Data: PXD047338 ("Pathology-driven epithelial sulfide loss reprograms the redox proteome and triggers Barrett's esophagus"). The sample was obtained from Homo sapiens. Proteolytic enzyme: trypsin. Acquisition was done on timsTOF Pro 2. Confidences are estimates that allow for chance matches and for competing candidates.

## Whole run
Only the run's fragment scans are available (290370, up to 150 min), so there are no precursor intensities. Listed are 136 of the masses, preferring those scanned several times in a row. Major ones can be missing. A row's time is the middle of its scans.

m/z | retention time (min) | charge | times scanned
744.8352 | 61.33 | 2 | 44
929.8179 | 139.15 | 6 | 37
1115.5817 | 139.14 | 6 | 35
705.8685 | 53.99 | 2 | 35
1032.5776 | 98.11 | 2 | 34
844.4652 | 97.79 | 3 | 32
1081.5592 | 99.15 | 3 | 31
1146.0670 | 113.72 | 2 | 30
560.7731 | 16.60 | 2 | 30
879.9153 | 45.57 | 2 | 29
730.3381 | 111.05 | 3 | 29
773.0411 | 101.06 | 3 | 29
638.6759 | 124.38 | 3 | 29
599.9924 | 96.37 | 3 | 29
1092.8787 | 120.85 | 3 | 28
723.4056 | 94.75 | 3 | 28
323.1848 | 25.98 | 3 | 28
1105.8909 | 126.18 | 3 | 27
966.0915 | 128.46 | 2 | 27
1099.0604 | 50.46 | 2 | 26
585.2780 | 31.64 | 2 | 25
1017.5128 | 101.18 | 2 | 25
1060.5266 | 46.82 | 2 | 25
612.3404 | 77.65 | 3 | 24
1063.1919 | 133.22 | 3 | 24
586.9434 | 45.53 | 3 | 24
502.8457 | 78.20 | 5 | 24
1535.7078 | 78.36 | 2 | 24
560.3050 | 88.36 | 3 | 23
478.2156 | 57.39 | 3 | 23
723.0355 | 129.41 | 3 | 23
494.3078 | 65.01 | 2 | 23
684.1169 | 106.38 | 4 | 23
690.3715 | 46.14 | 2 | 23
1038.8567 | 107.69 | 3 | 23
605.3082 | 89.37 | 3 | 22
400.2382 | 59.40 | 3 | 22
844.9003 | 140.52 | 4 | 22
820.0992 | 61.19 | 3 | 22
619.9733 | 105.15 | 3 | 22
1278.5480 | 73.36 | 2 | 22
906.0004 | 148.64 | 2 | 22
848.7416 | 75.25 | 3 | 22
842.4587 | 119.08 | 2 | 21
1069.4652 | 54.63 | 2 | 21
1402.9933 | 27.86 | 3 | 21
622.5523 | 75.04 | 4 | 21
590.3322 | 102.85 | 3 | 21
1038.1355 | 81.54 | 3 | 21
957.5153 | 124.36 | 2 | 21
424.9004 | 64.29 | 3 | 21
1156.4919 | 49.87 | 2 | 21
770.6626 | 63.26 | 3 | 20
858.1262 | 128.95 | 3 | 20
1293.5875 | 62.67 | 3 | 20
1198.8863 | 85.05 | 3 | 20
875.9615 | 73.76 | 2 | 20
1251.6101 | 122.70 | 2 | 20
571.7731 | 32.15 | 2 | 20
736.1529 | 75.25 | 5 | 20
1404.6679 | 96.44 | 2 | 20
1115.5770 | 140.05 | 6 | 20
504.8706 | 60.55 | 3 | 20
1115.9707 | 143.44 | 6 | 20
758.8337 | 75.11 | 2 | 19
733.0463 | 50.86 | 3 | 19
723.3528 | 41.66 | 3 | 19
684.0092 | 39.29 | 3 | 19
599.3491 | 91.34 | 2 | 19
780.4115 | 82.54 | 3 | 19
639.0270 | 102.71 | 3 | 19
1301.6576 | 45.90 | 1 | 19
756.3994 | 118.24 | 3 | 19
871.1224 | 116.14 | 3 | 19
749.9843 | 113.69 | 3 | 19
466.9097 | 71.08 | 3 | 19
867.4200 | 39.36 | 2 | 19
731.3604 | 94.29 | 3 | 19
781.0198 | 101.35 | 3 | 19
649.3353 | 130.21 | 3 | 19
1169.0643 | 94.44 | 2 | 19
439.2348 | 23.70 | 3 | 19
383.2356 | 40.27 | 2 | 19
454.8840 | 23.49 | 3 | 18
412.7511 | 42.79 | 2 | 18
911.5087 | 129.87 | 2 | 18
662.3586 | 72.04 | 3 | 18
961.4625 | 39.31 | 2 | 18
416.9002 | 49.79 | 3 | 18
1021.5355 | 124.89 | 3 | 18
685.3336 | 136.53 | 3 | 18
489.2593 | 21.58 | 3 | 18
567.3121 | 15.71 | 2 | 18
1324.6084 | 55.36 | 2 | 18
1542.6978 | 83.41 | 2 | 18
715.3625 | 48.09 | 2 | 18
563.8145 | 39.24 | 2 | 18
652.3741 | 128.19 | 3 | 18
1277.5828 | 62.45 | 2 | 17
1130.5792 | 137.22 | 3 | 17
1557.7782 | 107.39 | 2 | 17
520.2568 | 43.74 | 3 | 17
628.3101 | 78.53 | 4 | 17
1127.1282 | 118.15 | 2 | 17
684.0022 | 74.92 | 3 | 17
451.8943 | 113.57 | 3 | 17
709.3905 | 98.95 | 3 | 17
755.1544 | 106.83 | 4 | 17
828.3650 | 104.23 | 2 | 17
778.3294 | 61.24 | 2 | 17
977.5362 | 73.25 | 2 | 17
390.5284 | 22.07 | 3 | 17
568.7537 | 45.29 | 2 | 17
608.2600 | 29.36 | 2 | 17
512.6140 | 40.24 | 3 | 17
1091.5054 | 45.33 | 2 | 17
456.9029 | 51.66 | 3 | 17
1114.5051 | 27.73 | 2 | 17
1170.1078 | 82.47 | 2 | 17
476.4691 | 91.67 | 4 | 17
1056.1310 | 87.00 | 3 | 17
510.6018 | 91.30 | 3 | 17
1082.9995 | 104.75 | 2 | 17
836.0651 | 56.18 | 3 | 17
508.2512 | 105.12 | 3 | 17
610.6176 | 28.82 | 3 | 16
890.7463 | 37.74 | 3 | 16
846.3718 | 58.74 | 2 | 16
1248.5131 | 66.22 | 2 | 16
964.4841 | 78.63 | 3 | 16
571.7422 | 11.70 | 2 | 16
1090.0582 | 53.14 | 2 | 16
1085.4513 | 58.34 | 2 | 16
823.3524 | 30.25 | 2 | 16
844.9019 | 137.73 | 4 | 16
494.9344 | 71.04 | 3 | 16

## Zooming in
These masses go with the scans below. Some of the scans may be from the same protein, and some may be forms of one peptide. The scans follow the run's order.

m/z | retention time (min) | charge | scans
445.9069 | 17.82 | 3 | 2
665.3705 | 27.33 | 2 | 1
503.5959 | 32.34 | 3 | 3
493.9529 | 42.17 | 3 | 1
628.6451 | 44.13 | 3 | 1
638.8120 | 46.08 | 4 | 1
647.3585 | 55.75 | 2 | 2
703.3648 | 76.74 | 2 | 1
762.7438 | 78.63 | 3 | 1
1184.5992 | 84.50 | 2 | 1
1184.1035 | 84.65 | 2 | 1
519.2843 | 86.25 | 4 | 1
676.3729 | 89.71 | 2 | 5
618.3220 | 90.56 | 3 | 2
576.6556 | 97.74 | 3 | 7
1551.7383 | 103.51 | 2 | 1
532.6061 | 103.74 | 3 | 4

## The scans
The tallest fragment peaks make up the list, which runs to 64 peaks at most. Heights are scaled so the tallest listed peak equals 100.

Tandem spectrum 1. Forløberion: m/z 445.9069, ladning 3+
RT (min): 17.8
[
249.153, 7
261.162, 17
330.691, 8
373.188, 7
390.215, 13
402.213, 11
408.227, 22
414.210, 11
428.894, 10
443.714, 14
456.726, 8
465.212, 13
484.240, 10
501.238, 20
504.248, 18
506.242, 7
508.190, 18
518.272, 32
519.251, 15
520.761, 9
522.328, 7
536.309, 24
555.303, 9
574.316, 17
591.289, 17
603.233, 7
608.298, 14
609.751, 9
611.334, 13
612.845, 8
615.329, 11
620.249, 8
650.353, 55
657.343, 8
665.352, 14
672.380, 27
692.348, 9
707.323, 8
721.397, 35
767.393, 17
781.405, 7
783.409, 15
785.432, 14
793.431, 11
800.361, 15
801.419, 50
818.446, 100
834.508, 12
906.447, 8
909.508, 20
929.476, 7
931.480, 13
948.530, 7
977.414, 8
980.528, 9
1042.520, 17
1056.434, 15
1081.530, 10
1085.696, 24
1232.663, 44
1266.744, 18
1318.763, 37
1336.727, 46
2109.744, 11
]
Proposed sequence: NKFQPANKFNK
Est. probability: 99%
Other contenders: none
Annotation:
m/z 408.227: y3
m/z 536.309: y4
m/z 650.353: y5
m/z 721.397: y6
m/z 818.446: y7
m/z 611.334: y10 2+
m/z 390.215: b3
m/z 518.272: b4
m/z 615.329: b5
m/z 801.419: y7-NH3
m/z 929.476: y8-NH3
m/z 373.188: b3-NH3
m/z 501.238: b4-NH3

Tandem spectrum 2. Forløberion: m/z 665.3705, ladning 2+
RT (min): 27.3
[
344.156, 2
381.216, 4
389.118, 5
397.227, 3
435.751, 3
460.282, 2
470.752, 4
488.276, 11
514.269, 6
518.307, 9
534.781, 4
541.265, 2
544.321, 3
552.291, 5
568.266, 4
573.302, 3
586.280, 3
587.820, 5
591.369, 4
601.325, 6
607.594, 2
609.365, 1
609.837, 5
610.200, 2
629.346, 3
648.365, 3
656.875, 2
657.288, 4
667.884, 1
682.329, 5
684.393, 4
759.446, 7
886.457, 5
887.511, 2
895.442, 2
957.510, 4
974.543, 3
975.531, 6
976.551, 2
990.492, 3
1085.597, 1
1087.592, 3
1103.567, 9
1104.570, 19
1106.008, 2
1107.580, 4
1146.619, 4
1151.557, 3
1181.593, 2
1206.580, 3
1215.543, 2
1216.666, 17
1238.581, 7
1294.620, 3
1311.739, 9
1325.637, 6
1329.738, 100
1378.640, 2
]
Proposed sequence: LLESQLQSQKR
Est. probability: 99%
Other contenders: none
Annotation:
m/z 518.307: y4
m/z 759.446: y6
m/z 887.511: y7
m/z 974.543: y8
m/z 1103.567: y9
m/z 552.291: y9 2+
m/z 1216.666: y10
m/z 684.393: b6
m/z 629.346: y5-NH3
m/z 435.751: y7-NH3 2+
m/z 957.510: y8-NH3
m/z 656.875: parent-NH3 2+

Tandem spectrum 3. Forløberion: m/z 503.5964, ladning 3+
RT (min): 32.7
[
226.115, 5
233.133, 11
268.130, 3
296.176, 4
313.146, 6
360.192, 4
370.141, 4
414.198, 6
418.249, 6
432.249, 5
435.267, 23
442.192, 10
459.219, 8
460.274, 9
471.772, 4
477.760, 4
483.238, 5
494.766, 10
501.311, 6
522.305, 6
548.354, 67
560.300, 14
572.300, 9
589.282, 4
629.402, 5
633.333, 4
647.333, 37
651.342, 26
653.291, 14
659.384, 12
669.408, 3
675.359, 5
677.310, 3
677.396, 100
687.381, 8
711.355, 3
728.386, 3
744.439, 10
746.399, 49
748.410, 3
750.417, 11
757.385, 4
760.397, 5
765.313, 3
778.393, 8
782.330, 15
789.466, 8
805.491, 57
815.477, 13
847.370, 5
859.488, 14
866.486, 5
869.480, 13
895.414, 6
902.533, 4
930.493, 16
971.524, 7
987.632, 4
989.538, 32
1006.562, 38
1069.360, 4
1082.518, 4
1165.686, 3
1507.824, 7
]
Proposed sequence: DQKMSIHLIHMR
Est. probability: 60%
Other contenders: other [40%]
Annotation:
m/z 460.274: y7 2+
m/z 1006.562: y8
m/z 989.538: y8-NH3
m/z 560.300: y9-H2O 2+

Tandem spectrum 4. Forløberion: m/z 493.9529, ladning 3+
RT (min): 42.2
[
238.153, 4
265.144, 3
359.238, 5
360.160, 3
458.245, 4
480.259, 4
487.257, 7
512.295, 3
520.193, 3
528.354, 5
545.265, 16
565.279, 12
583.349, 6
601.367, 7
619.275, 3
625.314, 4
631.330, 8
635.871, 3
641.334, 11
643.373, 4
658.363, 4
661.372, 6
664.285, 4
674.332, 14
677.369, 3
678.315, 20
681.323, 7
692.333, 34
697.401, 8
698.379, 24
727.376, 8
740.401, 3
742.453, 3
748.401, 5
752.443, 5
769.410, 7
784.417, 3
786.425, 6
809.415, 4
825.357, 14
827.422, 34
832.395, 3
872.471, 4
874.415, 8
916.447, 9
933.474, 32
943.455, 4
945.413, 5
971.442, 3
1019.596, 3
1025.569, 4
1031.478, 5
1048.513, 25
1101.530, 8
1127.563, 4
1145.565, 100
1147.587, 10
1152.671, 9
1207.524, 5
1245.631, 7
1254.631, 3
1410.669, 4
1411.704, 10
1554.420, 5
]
Proposed sequence: VDLKGPQVDVKGPK
Est. probability: 90%
Other contenders: none
Annotation:
m/z 528.354: y5
m/z 643.373: y6
m/z 742.453: y7
m/z 1152.671: y11
m/z 658.363: b13-H2O 2+

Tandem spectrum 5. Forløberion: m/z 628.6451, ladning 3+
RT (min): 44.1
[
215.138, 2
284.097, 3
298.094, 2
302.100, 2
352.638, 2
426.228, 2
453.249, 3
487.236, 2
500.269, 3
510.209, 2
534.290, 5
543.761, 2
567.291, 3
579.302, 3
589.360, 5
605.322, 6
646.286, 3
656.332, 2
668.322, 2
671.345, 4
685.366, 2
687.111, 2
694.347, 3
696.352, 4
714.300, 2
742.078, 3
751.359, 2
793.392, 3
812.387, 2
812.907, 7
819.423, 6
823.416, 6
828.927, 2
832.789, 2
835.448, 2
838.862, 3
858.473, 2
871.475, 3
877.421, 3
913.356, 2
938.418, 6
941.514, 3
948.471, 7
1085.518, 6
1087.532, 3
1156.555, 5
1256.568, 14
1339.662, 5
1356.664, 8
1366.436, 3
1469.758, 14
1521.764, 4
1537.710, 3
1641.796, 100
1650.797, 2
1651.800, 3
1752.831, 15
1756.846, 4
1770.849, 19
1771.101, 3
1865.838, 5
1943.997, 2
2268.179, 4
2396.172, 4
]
Proposed sequence: LEGDLSLAHEDVAGKDSK
Est. probability: 99%
Other contenders: none
Annotation:
m/z 534.290: y5
m/z 605.322: y6
m/z 819.423: y8
m/z 948.471: y9
m/z 1085.518: y10
m/z 1156.555: y11
m/z 1356.664: y13
m/z 1469.758: y14
m/z 1641.796: y16
m/z 1770.849: y17
m/z 1650.797: b16
m/z 1339.662: y13-NH3
m/z 812.387: y16-H2O 2+
m/z 812.907: y16-NH3 2+
m/z 1752.831: y17-H2O
m/z 877.421: y17-NH3 2+
m/z 215.138: a2
m/z 302.100: internal-EGD
m/z 1651.800: b16 M+1

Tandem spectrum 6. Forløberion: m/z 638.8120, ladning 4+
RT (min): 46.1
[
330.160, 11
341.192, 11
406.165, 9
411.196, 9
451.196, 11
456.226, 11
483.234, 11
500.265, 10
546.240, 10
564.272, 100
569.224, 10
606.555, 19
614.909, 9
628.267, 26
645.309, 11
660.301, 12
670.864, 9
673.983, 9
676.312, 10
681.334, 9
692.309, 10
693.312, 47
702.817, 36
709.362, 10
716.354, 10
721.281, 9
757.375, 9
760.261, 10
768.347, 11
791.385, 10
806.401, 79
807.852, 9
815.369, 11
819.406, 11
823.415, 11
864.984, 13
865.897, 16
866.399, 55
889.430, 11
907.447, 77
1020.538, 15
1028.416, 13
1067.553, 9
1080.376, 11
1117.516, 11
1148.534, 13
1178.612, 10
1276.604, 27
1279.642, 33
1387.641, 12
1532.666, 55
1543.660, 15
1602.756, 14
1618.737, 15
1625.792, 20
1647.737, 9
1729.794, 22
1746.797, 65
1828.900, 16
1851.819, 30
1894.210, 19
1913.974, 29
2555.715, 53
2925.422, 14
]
Proposed sequence: KM(+15.99)QQENM(+15.99)KPQEQLTLEPYER
Est. probability: 90%
Other contenders: none
Annotation:
m/z 564.272: y4
m/z 693.312: y5
m/z 806.401: y6
m/z 907.447: y7
m/z 1020.538: y8
m/z 889.430: y14 2+
m/z 702.817: b11 2+
m/z 1532.666: b12
m/z 1746.797: b14
m/z 1729.794: b14-NH3
m/z 1276.604: parent 2+

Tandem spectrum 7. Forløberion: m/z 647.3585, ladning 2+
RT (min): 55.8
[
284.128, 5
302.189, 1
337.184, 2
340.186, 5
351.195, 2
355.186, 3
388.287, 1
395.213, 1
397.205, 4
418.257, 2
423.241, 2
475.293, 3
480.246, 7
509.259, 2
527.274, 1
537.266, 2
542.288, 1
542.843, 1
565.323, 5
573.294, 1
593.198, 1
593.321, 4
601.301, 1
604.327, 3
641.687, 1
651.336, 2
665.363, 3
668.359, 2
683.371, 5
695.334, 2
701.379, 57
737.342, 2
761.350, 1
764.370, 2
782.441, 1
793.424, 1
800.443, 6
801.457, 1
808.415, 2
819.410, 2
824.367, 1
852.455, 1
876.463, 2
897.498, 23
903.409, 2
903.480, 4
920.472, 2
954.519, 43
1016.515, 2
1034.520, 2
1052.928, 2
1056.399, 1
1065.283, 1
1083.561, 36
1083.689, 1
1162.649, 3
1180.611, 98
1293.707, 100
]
Proposed sequence: LPEGPVPEGASLK
Est. probability: 99%
Other contenders: none
Annotation:
m/z 418.257: y4
m/z 475.293: y5
m/z 604.327: y6
m/z 701.379: y7
m/z 351.195: y7 2+
m/z 800.443: y8
m/z 897.498: y9
m/z 954.519: y10
m/z 1083.561: y11
m/z 542.288: y11 2+
m/z 1180.611: y12
m/z 340.186: b3
m/z 397.205: b4
m/z 593.321: b6
m/z 819.410: b8
m/z 876.463: b9
m/z 1034.520: b11
m/z 683.371: y7-H2O
m/z 782.441: y8-H2O
m/z 1016.515: b11-H2O
m/z 480.246: internal-PEGPV

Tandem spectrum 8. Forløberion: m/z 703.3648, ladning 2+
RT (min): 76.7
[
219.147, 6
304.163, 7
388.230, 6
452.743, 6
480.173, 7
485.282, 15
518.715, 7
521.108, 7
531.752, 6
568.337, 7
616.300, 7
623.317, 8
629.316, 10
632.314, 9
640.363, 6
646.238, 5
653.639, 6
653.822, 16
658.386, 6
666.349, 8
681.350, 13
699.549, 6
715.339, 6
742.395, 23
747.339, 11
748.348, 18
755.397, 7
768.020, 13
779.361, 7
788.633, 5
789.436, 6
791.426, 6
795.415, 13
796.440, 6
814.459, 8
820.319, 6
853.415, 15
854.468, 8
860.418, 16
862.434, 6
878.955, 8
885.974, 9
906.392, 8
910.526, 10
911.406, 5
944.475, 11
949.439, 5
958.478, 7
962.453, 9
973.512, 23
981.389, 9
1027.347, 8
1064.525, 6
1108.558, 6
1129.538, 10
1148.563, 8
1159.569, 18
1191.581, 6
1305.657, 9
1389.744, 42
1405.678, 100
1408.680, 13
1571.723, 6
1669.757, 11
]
Proposed sequence: VFGELLDM(+15.99)PNVR
Est. probability: 99%
Other contenders: none
Annotation:
m/z 388.230: y3
m/z 485.282: y4
m/z 632.314: y5
m/z 747.339: y6
m/z 860.418: y7
m/z 973.512: y8
m/z 1159.569: y10
m/z 653.822: y11 2+
m/z 304.163: b3
m/z 219.147: a2

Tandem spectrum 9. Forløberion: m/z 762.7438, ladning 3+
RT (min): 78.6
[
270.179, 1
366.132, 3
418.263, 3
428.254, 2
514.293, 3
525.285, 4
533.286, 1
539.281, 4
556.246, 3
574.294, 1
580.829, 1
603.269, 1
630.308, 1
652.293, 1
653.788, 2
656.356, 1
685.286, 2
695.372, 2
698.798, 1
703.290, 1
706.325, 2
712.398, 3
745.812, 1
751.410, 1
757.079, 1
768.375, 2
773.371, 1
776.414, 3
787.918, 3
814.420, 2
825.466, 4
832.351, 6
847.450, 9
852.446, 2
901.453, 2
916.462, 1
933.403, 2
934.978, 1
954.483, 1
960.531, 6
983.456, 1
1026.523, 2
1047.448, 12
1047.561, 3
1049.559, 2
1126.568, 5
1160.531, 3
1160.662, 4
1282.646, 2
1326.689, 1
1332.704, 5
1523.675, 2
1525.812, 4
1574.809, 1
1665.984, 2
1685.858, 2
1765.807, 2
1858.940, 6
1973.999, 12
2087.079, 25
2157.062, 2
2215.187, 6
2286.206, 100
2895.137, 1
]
Proposed sequence: AKLDGVQLEGDLSLADKDVTAK
Est. probability: 99%
Other contenders: none
Annotation:
m/z 418.263: y4
m/z 533.286: y5
m/z 776.414: y7
m/z 847.450: y8
m/z 960.531: y9
m/z 1047.561: y10
m/z 1160.662: y11
m/z 580.829: y11 2+
m/z 1332.704: y13
m/z 1574.809: y15
m/z 787.918: y15 2+
m/z 1858.940: y18
m/z 1973.999: y19
m/z 2087.079: y20
m/z 2215.187: y21
m/z 428.254: b4
m/z 712.398: b7
m/z 1126.568: b11
m/z 1326.689: b13
m/z 934.978: b18 2+
m/z 1685.858: y16-NH3
m/z 695.372: b7-NH3
m/z 1026.523: b20-NH3 2+
m/z 757.079: parent-NH3 3+
m/z 2286.206: parent

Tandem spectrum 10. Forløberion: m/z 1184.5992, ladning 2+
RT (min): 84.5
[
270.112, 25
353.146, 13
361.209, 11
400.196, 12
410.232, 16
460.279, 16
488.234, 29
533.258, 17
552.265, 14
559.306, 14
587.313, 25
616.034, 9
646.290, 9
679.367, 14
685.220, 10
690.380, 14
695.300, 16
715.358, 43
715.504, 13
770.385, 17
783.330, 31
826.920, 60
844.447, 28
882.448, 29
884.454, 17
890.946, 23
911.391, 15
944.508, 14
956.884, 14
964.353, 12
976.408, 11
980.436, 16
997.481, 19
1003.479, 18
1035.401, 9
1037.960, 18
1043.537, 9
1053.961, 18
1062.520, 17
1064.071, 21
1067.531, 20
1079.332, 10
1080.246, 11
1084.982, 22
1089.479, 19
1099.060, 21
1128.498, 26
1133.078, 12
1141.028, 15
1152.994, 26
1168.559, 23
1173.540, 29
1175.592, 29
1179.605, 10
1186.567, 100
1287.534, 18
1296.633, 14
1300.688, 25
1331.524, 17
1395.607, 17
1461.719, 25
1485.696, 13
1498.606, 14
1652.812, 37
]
Proposed sequence: ATDLSVQPPSADLEVQAGQVDVK as its M+1 isotope
Est. probability: 60%
Other contenders: other [40%]
Annotation:
m/z 361.209: y3
m/z 460.279: y4
m/z 844.447: y8
m/z 1300.688: y12
m/z 826.920: y16 2+
m/z 890.946: y17 2+
m/z 488.234: b5
m/z 587.313: b6
m/z 715.358: b7
m/z 1067.531: b11
m/z 882.448: y17-NH3 2+
m/z 270.112: b3-H2O
m/z 559.306: a6
m/z 1175.592: parent-NH3 2+

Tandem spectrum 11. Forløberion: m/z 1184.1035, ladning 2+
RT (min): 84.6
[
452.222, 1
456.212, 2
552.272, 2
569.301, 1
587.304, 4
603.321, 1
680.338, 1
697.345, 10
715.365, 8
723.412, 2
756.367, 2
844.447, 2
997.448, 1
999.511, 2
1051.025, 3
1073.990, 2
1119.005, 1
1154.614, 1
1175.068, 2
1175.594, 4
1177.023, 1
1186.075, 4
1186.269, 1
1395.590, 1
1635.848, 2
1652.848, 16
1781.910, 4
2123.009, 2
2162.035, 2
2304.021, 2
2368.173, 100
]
Proposed sequence: ATDLSVQPPSADLEVQAGQVDVK
Est. probability: 60%
Other contenders: other [40%]
Annotation:
m/z 844.447: y8
m/z 1652.848: y16
m/z 587.304: b6
m/z 715.365: b7
m/z 1635.848: y16-NH3
m/z 569.301: b6-H2O
m/z 697.345: b7-H2O
m/z 1175.594: parent-NH3 2+

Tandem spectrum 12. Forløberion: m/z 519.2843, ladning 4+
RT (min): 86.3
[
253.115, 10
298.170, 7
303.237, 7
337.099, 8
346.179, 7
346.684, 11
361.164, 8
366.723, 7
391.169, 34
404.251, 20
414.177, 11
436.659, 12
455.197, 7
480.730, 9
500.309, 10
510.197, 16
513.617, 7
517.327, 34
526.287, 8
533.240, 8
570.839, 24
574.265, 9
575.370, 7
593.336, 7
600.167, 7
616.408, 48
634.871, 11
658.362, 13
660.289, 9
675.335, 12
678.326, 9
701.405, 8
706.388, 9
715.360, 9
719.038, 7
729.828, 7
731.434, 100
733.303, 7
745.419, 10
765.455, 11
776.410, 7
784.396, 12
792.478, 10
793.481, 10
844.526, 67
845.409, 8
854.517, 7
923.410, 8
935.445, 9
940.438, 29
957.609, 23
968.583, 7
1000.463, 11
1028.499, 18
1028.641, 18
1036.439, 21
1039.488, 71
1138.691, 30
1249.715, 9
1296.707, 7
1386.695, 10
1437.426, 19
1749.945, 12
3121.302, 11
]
Proposed sequence: AM(+15.99)KGIGTNEQAIIDVLTKR
Est. probability: 90%
Other contenders: none
Annotation:
m/z 616.408: y5
m/z 731.434: y6
m/z 844.526: y7
m/z 957.609: y8
m/z 1028.641: y9
m/z 675.335: b7
m/z 500.309: y4-NH3
m/z 1138.691: y10-H2O
m/z 634.871: y11-NH3 2+
m/z 1028.499: b10-H2O

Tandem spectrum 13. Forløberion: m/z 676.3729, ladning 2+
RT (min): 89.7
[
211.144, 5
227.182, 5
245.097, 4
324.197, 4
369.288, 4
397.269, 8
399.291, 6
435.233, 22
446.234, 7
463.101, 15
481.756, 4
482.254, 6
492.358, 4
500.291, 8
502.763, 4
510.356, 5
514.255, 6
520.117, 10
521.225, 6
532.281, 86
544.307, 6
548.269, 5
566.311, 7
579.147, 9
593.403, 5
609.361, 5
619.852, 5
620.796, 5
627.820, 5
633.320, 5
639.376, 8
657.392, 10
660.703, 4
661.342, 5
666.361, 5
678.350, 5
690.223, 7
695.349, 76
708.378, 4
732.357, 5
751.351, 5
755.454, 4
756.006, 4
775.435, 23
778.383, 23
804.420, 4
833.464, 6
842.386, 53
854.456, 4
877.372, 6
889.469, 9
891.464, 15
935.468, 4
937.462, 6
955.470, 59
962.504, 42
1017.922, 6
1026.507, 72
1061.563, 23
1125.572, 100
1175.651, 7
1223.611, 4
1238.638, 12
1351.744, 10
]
Proposed sequence: LIVALM(+15.99)YPPYR
Est. probability: 99%
Other contenders: none
Annotation:
m/z 435.233: y3
m/z 532.281: y4
m/z 695.349: y5
m/z 842.386: y6
m/z 955.470: y7
m/z 1026.507: y8
m/z 1125.572: y9
m/z 1238.638: y10
m/z 510.356: b5
m/z 657.392: b6
m/z 778.383: y6-CH4SO
m/z 891.464: y7-CH4SO
m/z 962.504: y8-CH4SO
m/z 492.358: b5-H2O
m/z 593.403: b6-CH4SO
m/z 1351.744: parent

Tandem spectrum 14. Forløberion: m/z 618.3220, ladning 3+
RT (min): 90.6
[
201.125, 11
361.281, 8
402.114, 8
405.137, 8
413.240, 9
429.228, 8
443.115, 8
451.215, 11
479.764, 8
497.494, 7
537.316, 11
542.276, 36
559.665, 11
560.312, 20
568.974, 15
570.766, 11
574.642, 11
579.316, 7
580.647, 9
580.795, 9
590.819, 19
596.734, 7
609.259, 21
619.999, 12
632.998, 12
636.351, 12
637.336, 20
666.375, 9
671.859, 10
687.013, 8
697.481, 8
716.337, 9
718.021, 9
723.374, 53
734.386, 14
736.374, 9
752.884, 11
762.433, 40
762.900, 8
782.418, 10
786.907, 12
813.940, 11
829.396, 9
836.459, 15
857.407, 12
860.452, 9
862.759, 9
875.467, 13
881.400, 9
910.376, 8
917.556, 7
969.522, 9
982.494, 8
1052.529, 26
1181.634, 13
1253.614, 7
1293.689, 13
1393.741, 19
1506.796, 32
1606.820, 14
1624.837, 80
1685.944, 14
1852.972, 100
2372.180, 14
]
Proposed sequence: DLTETLKSELSGKFER
Est. probability: 90%
Other contenders: none
Annotation:
m/z 579.316: y4
m/z 636.351: y5
m/z 723.374: y6
m/z 836.459: y7
m/z 1052.529: y9
m/z 590.819: y10 2+
m/z 1293.689: y11
m/z 1624.837: y14
m/z 1506.796: y13-NH3
m/z 1606.820: y14-H2O
m/z 860.452: y15-H2O 2+
m/z 201.125: a2

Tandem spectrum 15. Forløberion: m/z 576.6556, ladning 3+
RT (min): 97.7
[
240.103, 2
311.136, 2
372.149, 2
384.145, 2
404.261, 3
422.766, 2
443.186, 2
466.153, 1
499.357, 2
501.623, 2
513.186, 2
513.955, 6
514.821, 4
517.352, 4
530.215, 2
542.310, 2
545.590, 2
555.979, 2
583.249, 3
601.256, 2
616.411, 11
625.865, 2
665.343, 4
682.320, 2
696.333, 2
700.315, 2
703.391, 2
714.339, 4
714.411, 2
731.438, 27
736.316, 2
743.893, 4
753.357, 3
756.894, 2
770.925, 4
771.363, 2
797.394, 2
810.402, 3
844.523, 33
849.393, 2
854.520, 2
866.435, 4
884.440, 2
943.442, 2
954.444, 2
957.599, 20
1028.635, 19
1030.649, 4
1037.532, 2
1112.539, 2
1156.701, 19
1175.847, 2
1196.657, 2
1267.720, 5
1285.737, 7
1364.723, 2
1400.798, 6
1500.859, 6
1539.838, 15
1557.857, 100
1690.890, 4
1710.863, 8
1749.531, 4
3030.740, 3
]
Against scan 12, the neutral mass is about 346.16 Da lighter. Recurring here: that scan's y5, y6, y7, y8 and y9.
Proposed sequence: GIGTNEQAIIDVLTKR
Est. probability: 99%
Other contenders: none
Annotation:
m/z 404.261: y3
m/z 517.352: y4
m/z 616.411: y5
m/z 731.438: y6
m/z 844.523: y7
m/z 422.766: y7 2+
m/z 957.599: y8
m/z 1028.635: y9
m/z 514.821: y9 2+
m/z 1156.701: y10
m/z 1285.737: y11
m/z 1500.859: y13
m/z 1557.857: y14
m/z 700.315: b7
m/z 771.363: b8
m/z 884.440: b9
m/z 1112.539: b11
m/z 714.411: y6-NH3
m/z 1267.720: y11-H2O
m/z 1539.838: y14-H2O
m/z 770.925: y14-NH3 2+
m/z 682.320: b7-H2O
m/z 753.357: b8-H2O
m/z 866.435: b9-H2O
m/z 372.149: internal-NEQ
m/z 443.186: internal-NEQA

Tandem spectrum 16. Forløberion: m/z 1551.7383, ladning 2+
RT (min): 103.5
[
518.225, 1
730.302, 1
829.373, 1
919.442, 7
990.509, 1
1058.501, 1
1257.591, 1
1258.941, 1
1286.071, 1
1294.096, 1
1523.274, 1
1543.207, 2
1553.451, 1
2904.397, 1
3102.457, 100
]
Proposed sequence: AEVM(+15.99)APDVEVSLPSVETDVQAPGSM(+15.99)LDGAR
Est. probability: 60%
Other contenders: other [40%]
Annotation:
m/z 518.225: b5
m/z 730.302: b7
m/z 829.373: b8
m/z 1257.591: b12
m/z 1543.207: parent-NH3 2+
m/z 3102.457: parent

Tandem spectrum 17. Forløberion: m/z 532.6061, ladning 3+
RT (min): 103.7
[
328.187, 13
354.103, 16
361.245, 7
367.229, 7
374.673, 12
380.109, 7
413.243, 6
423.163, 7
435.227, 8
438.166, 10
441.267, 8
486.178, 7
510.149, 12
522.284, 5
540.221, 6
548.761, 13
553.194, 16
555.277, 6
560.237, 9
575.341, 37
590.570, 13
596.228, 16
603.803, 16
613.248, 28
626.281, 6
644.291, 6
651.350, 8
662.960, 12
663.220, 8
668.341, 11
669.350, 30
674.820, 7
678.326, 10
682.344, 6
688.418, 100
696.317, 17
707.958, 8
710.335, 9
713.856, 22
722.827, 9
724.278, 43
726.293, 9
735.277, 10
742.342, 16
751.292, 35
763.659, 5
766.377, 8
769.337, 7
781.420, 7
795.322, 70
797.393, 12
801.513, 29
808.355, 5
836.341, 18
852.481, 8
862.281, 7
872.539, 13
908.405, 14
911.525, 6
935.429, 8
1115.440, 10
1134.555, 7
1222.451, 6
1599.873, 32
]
Proposed sequence: GIGTNEQAIIDVLTK + an aluminium ion in place of three protons (+23.958 Da) (site open)
Est. probability: 40%
Other contenders: other [60%]
Annotation:
m/z 361.245: y3
m/z 575.341: y5
m/z 688.418: y6
m/z 801.513: y7
m/z 872.539: y8
m/z 596.228: b6
m/z 724.278: b7
m/z 795.322: b8
m/z 908.405: b9
m/z 328.187: internal-IDV
m/z 413.243: internal-AIID

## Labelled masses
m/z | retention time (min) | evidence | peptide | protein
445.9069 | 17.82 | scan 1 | NKFQPANKFNK | PUM3
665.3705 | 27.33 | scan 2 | LLESQLQSQKR | MYO5A
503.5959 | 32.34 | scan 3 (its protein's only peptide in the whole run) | DQKMSIHLIHMR (uncertain) | HIGD1C, if the peptide is right (rests on one peptide)
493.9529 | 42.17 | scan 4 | VDLKGPQVDVKGPK | AHNAK2
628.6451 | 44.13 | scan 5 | LEGDLSLAHEDVAGKDSK | AHNAK2
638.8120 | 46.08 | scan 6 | KM(+15.99)QQENM(+15.99)KPQEQLTLEPYER | FBL
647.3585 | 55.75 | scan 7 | LPEGPVPEGASLK | AHNAK2
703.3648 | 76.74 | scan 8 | VFGELLDM(+15.99)PNVR | COPS7A
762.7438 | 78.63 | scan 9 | AKLDGVQLEGDLSLADKDVTAK | AHNAK2
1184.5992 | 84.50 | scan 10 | ATDLSVQPPSADLEVQAGQVDVK as its M+1 isotope (uncertain) | AHNAK2, if the peptide is right
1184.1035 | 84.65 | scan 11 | ATDLSVQPPSADLEVQAGQVDVK (uncertain) | AHNAK2, if the peptide is right
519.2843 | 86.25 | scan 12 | AM(+15.99)KGIGTNEQAIIDVLTKR | ANXA8L1 (or a close relative)
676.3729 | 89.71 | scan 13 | LIVALM(+15.99)YPPYR | ANXA8L1 (or a close relative)
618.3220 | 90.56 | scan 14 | DLTETLKSELSGKFER | ANXA8L1 (or a close relative)
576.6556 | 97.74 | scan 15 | GIGTNEQAIIDVLTKR | ANXA8L1 (or a close relative)
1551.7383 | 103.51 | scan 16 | AEVM(+15.99)APDVEVSLPSVETDVQAPGSM(+15.99)LDGAR (uncertain) | AHNAK2, if the peptide is right
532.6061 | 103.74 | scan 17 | GIGTNEQAIIDVLTK + an aluminium ion in place of three protons (+23.958 Da) (site open) (only a guess) | ANXA8L1 (or a close relative), if the peptide is right

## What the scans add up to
- Scans 4, 5, 7 and 9: 4 peptides of Protein AHNAK2 (AHNAK2, Q8IVF2). These scans cover residues 4036-4048, 4108-4129, 4559-4572 and 4610-4627 of its 5795 residues. Scans 10, 11 and 16 may belong here too.
- Scans 12, 13, 14 and 15: 4 peptides of Annexin A8-like protein 1 (ANXA8L1, Q5VT79). These scans cover residues 33-51 and 70-96 of its 327 residues. Each could also come from a close relative. Scan 17 may belong here too.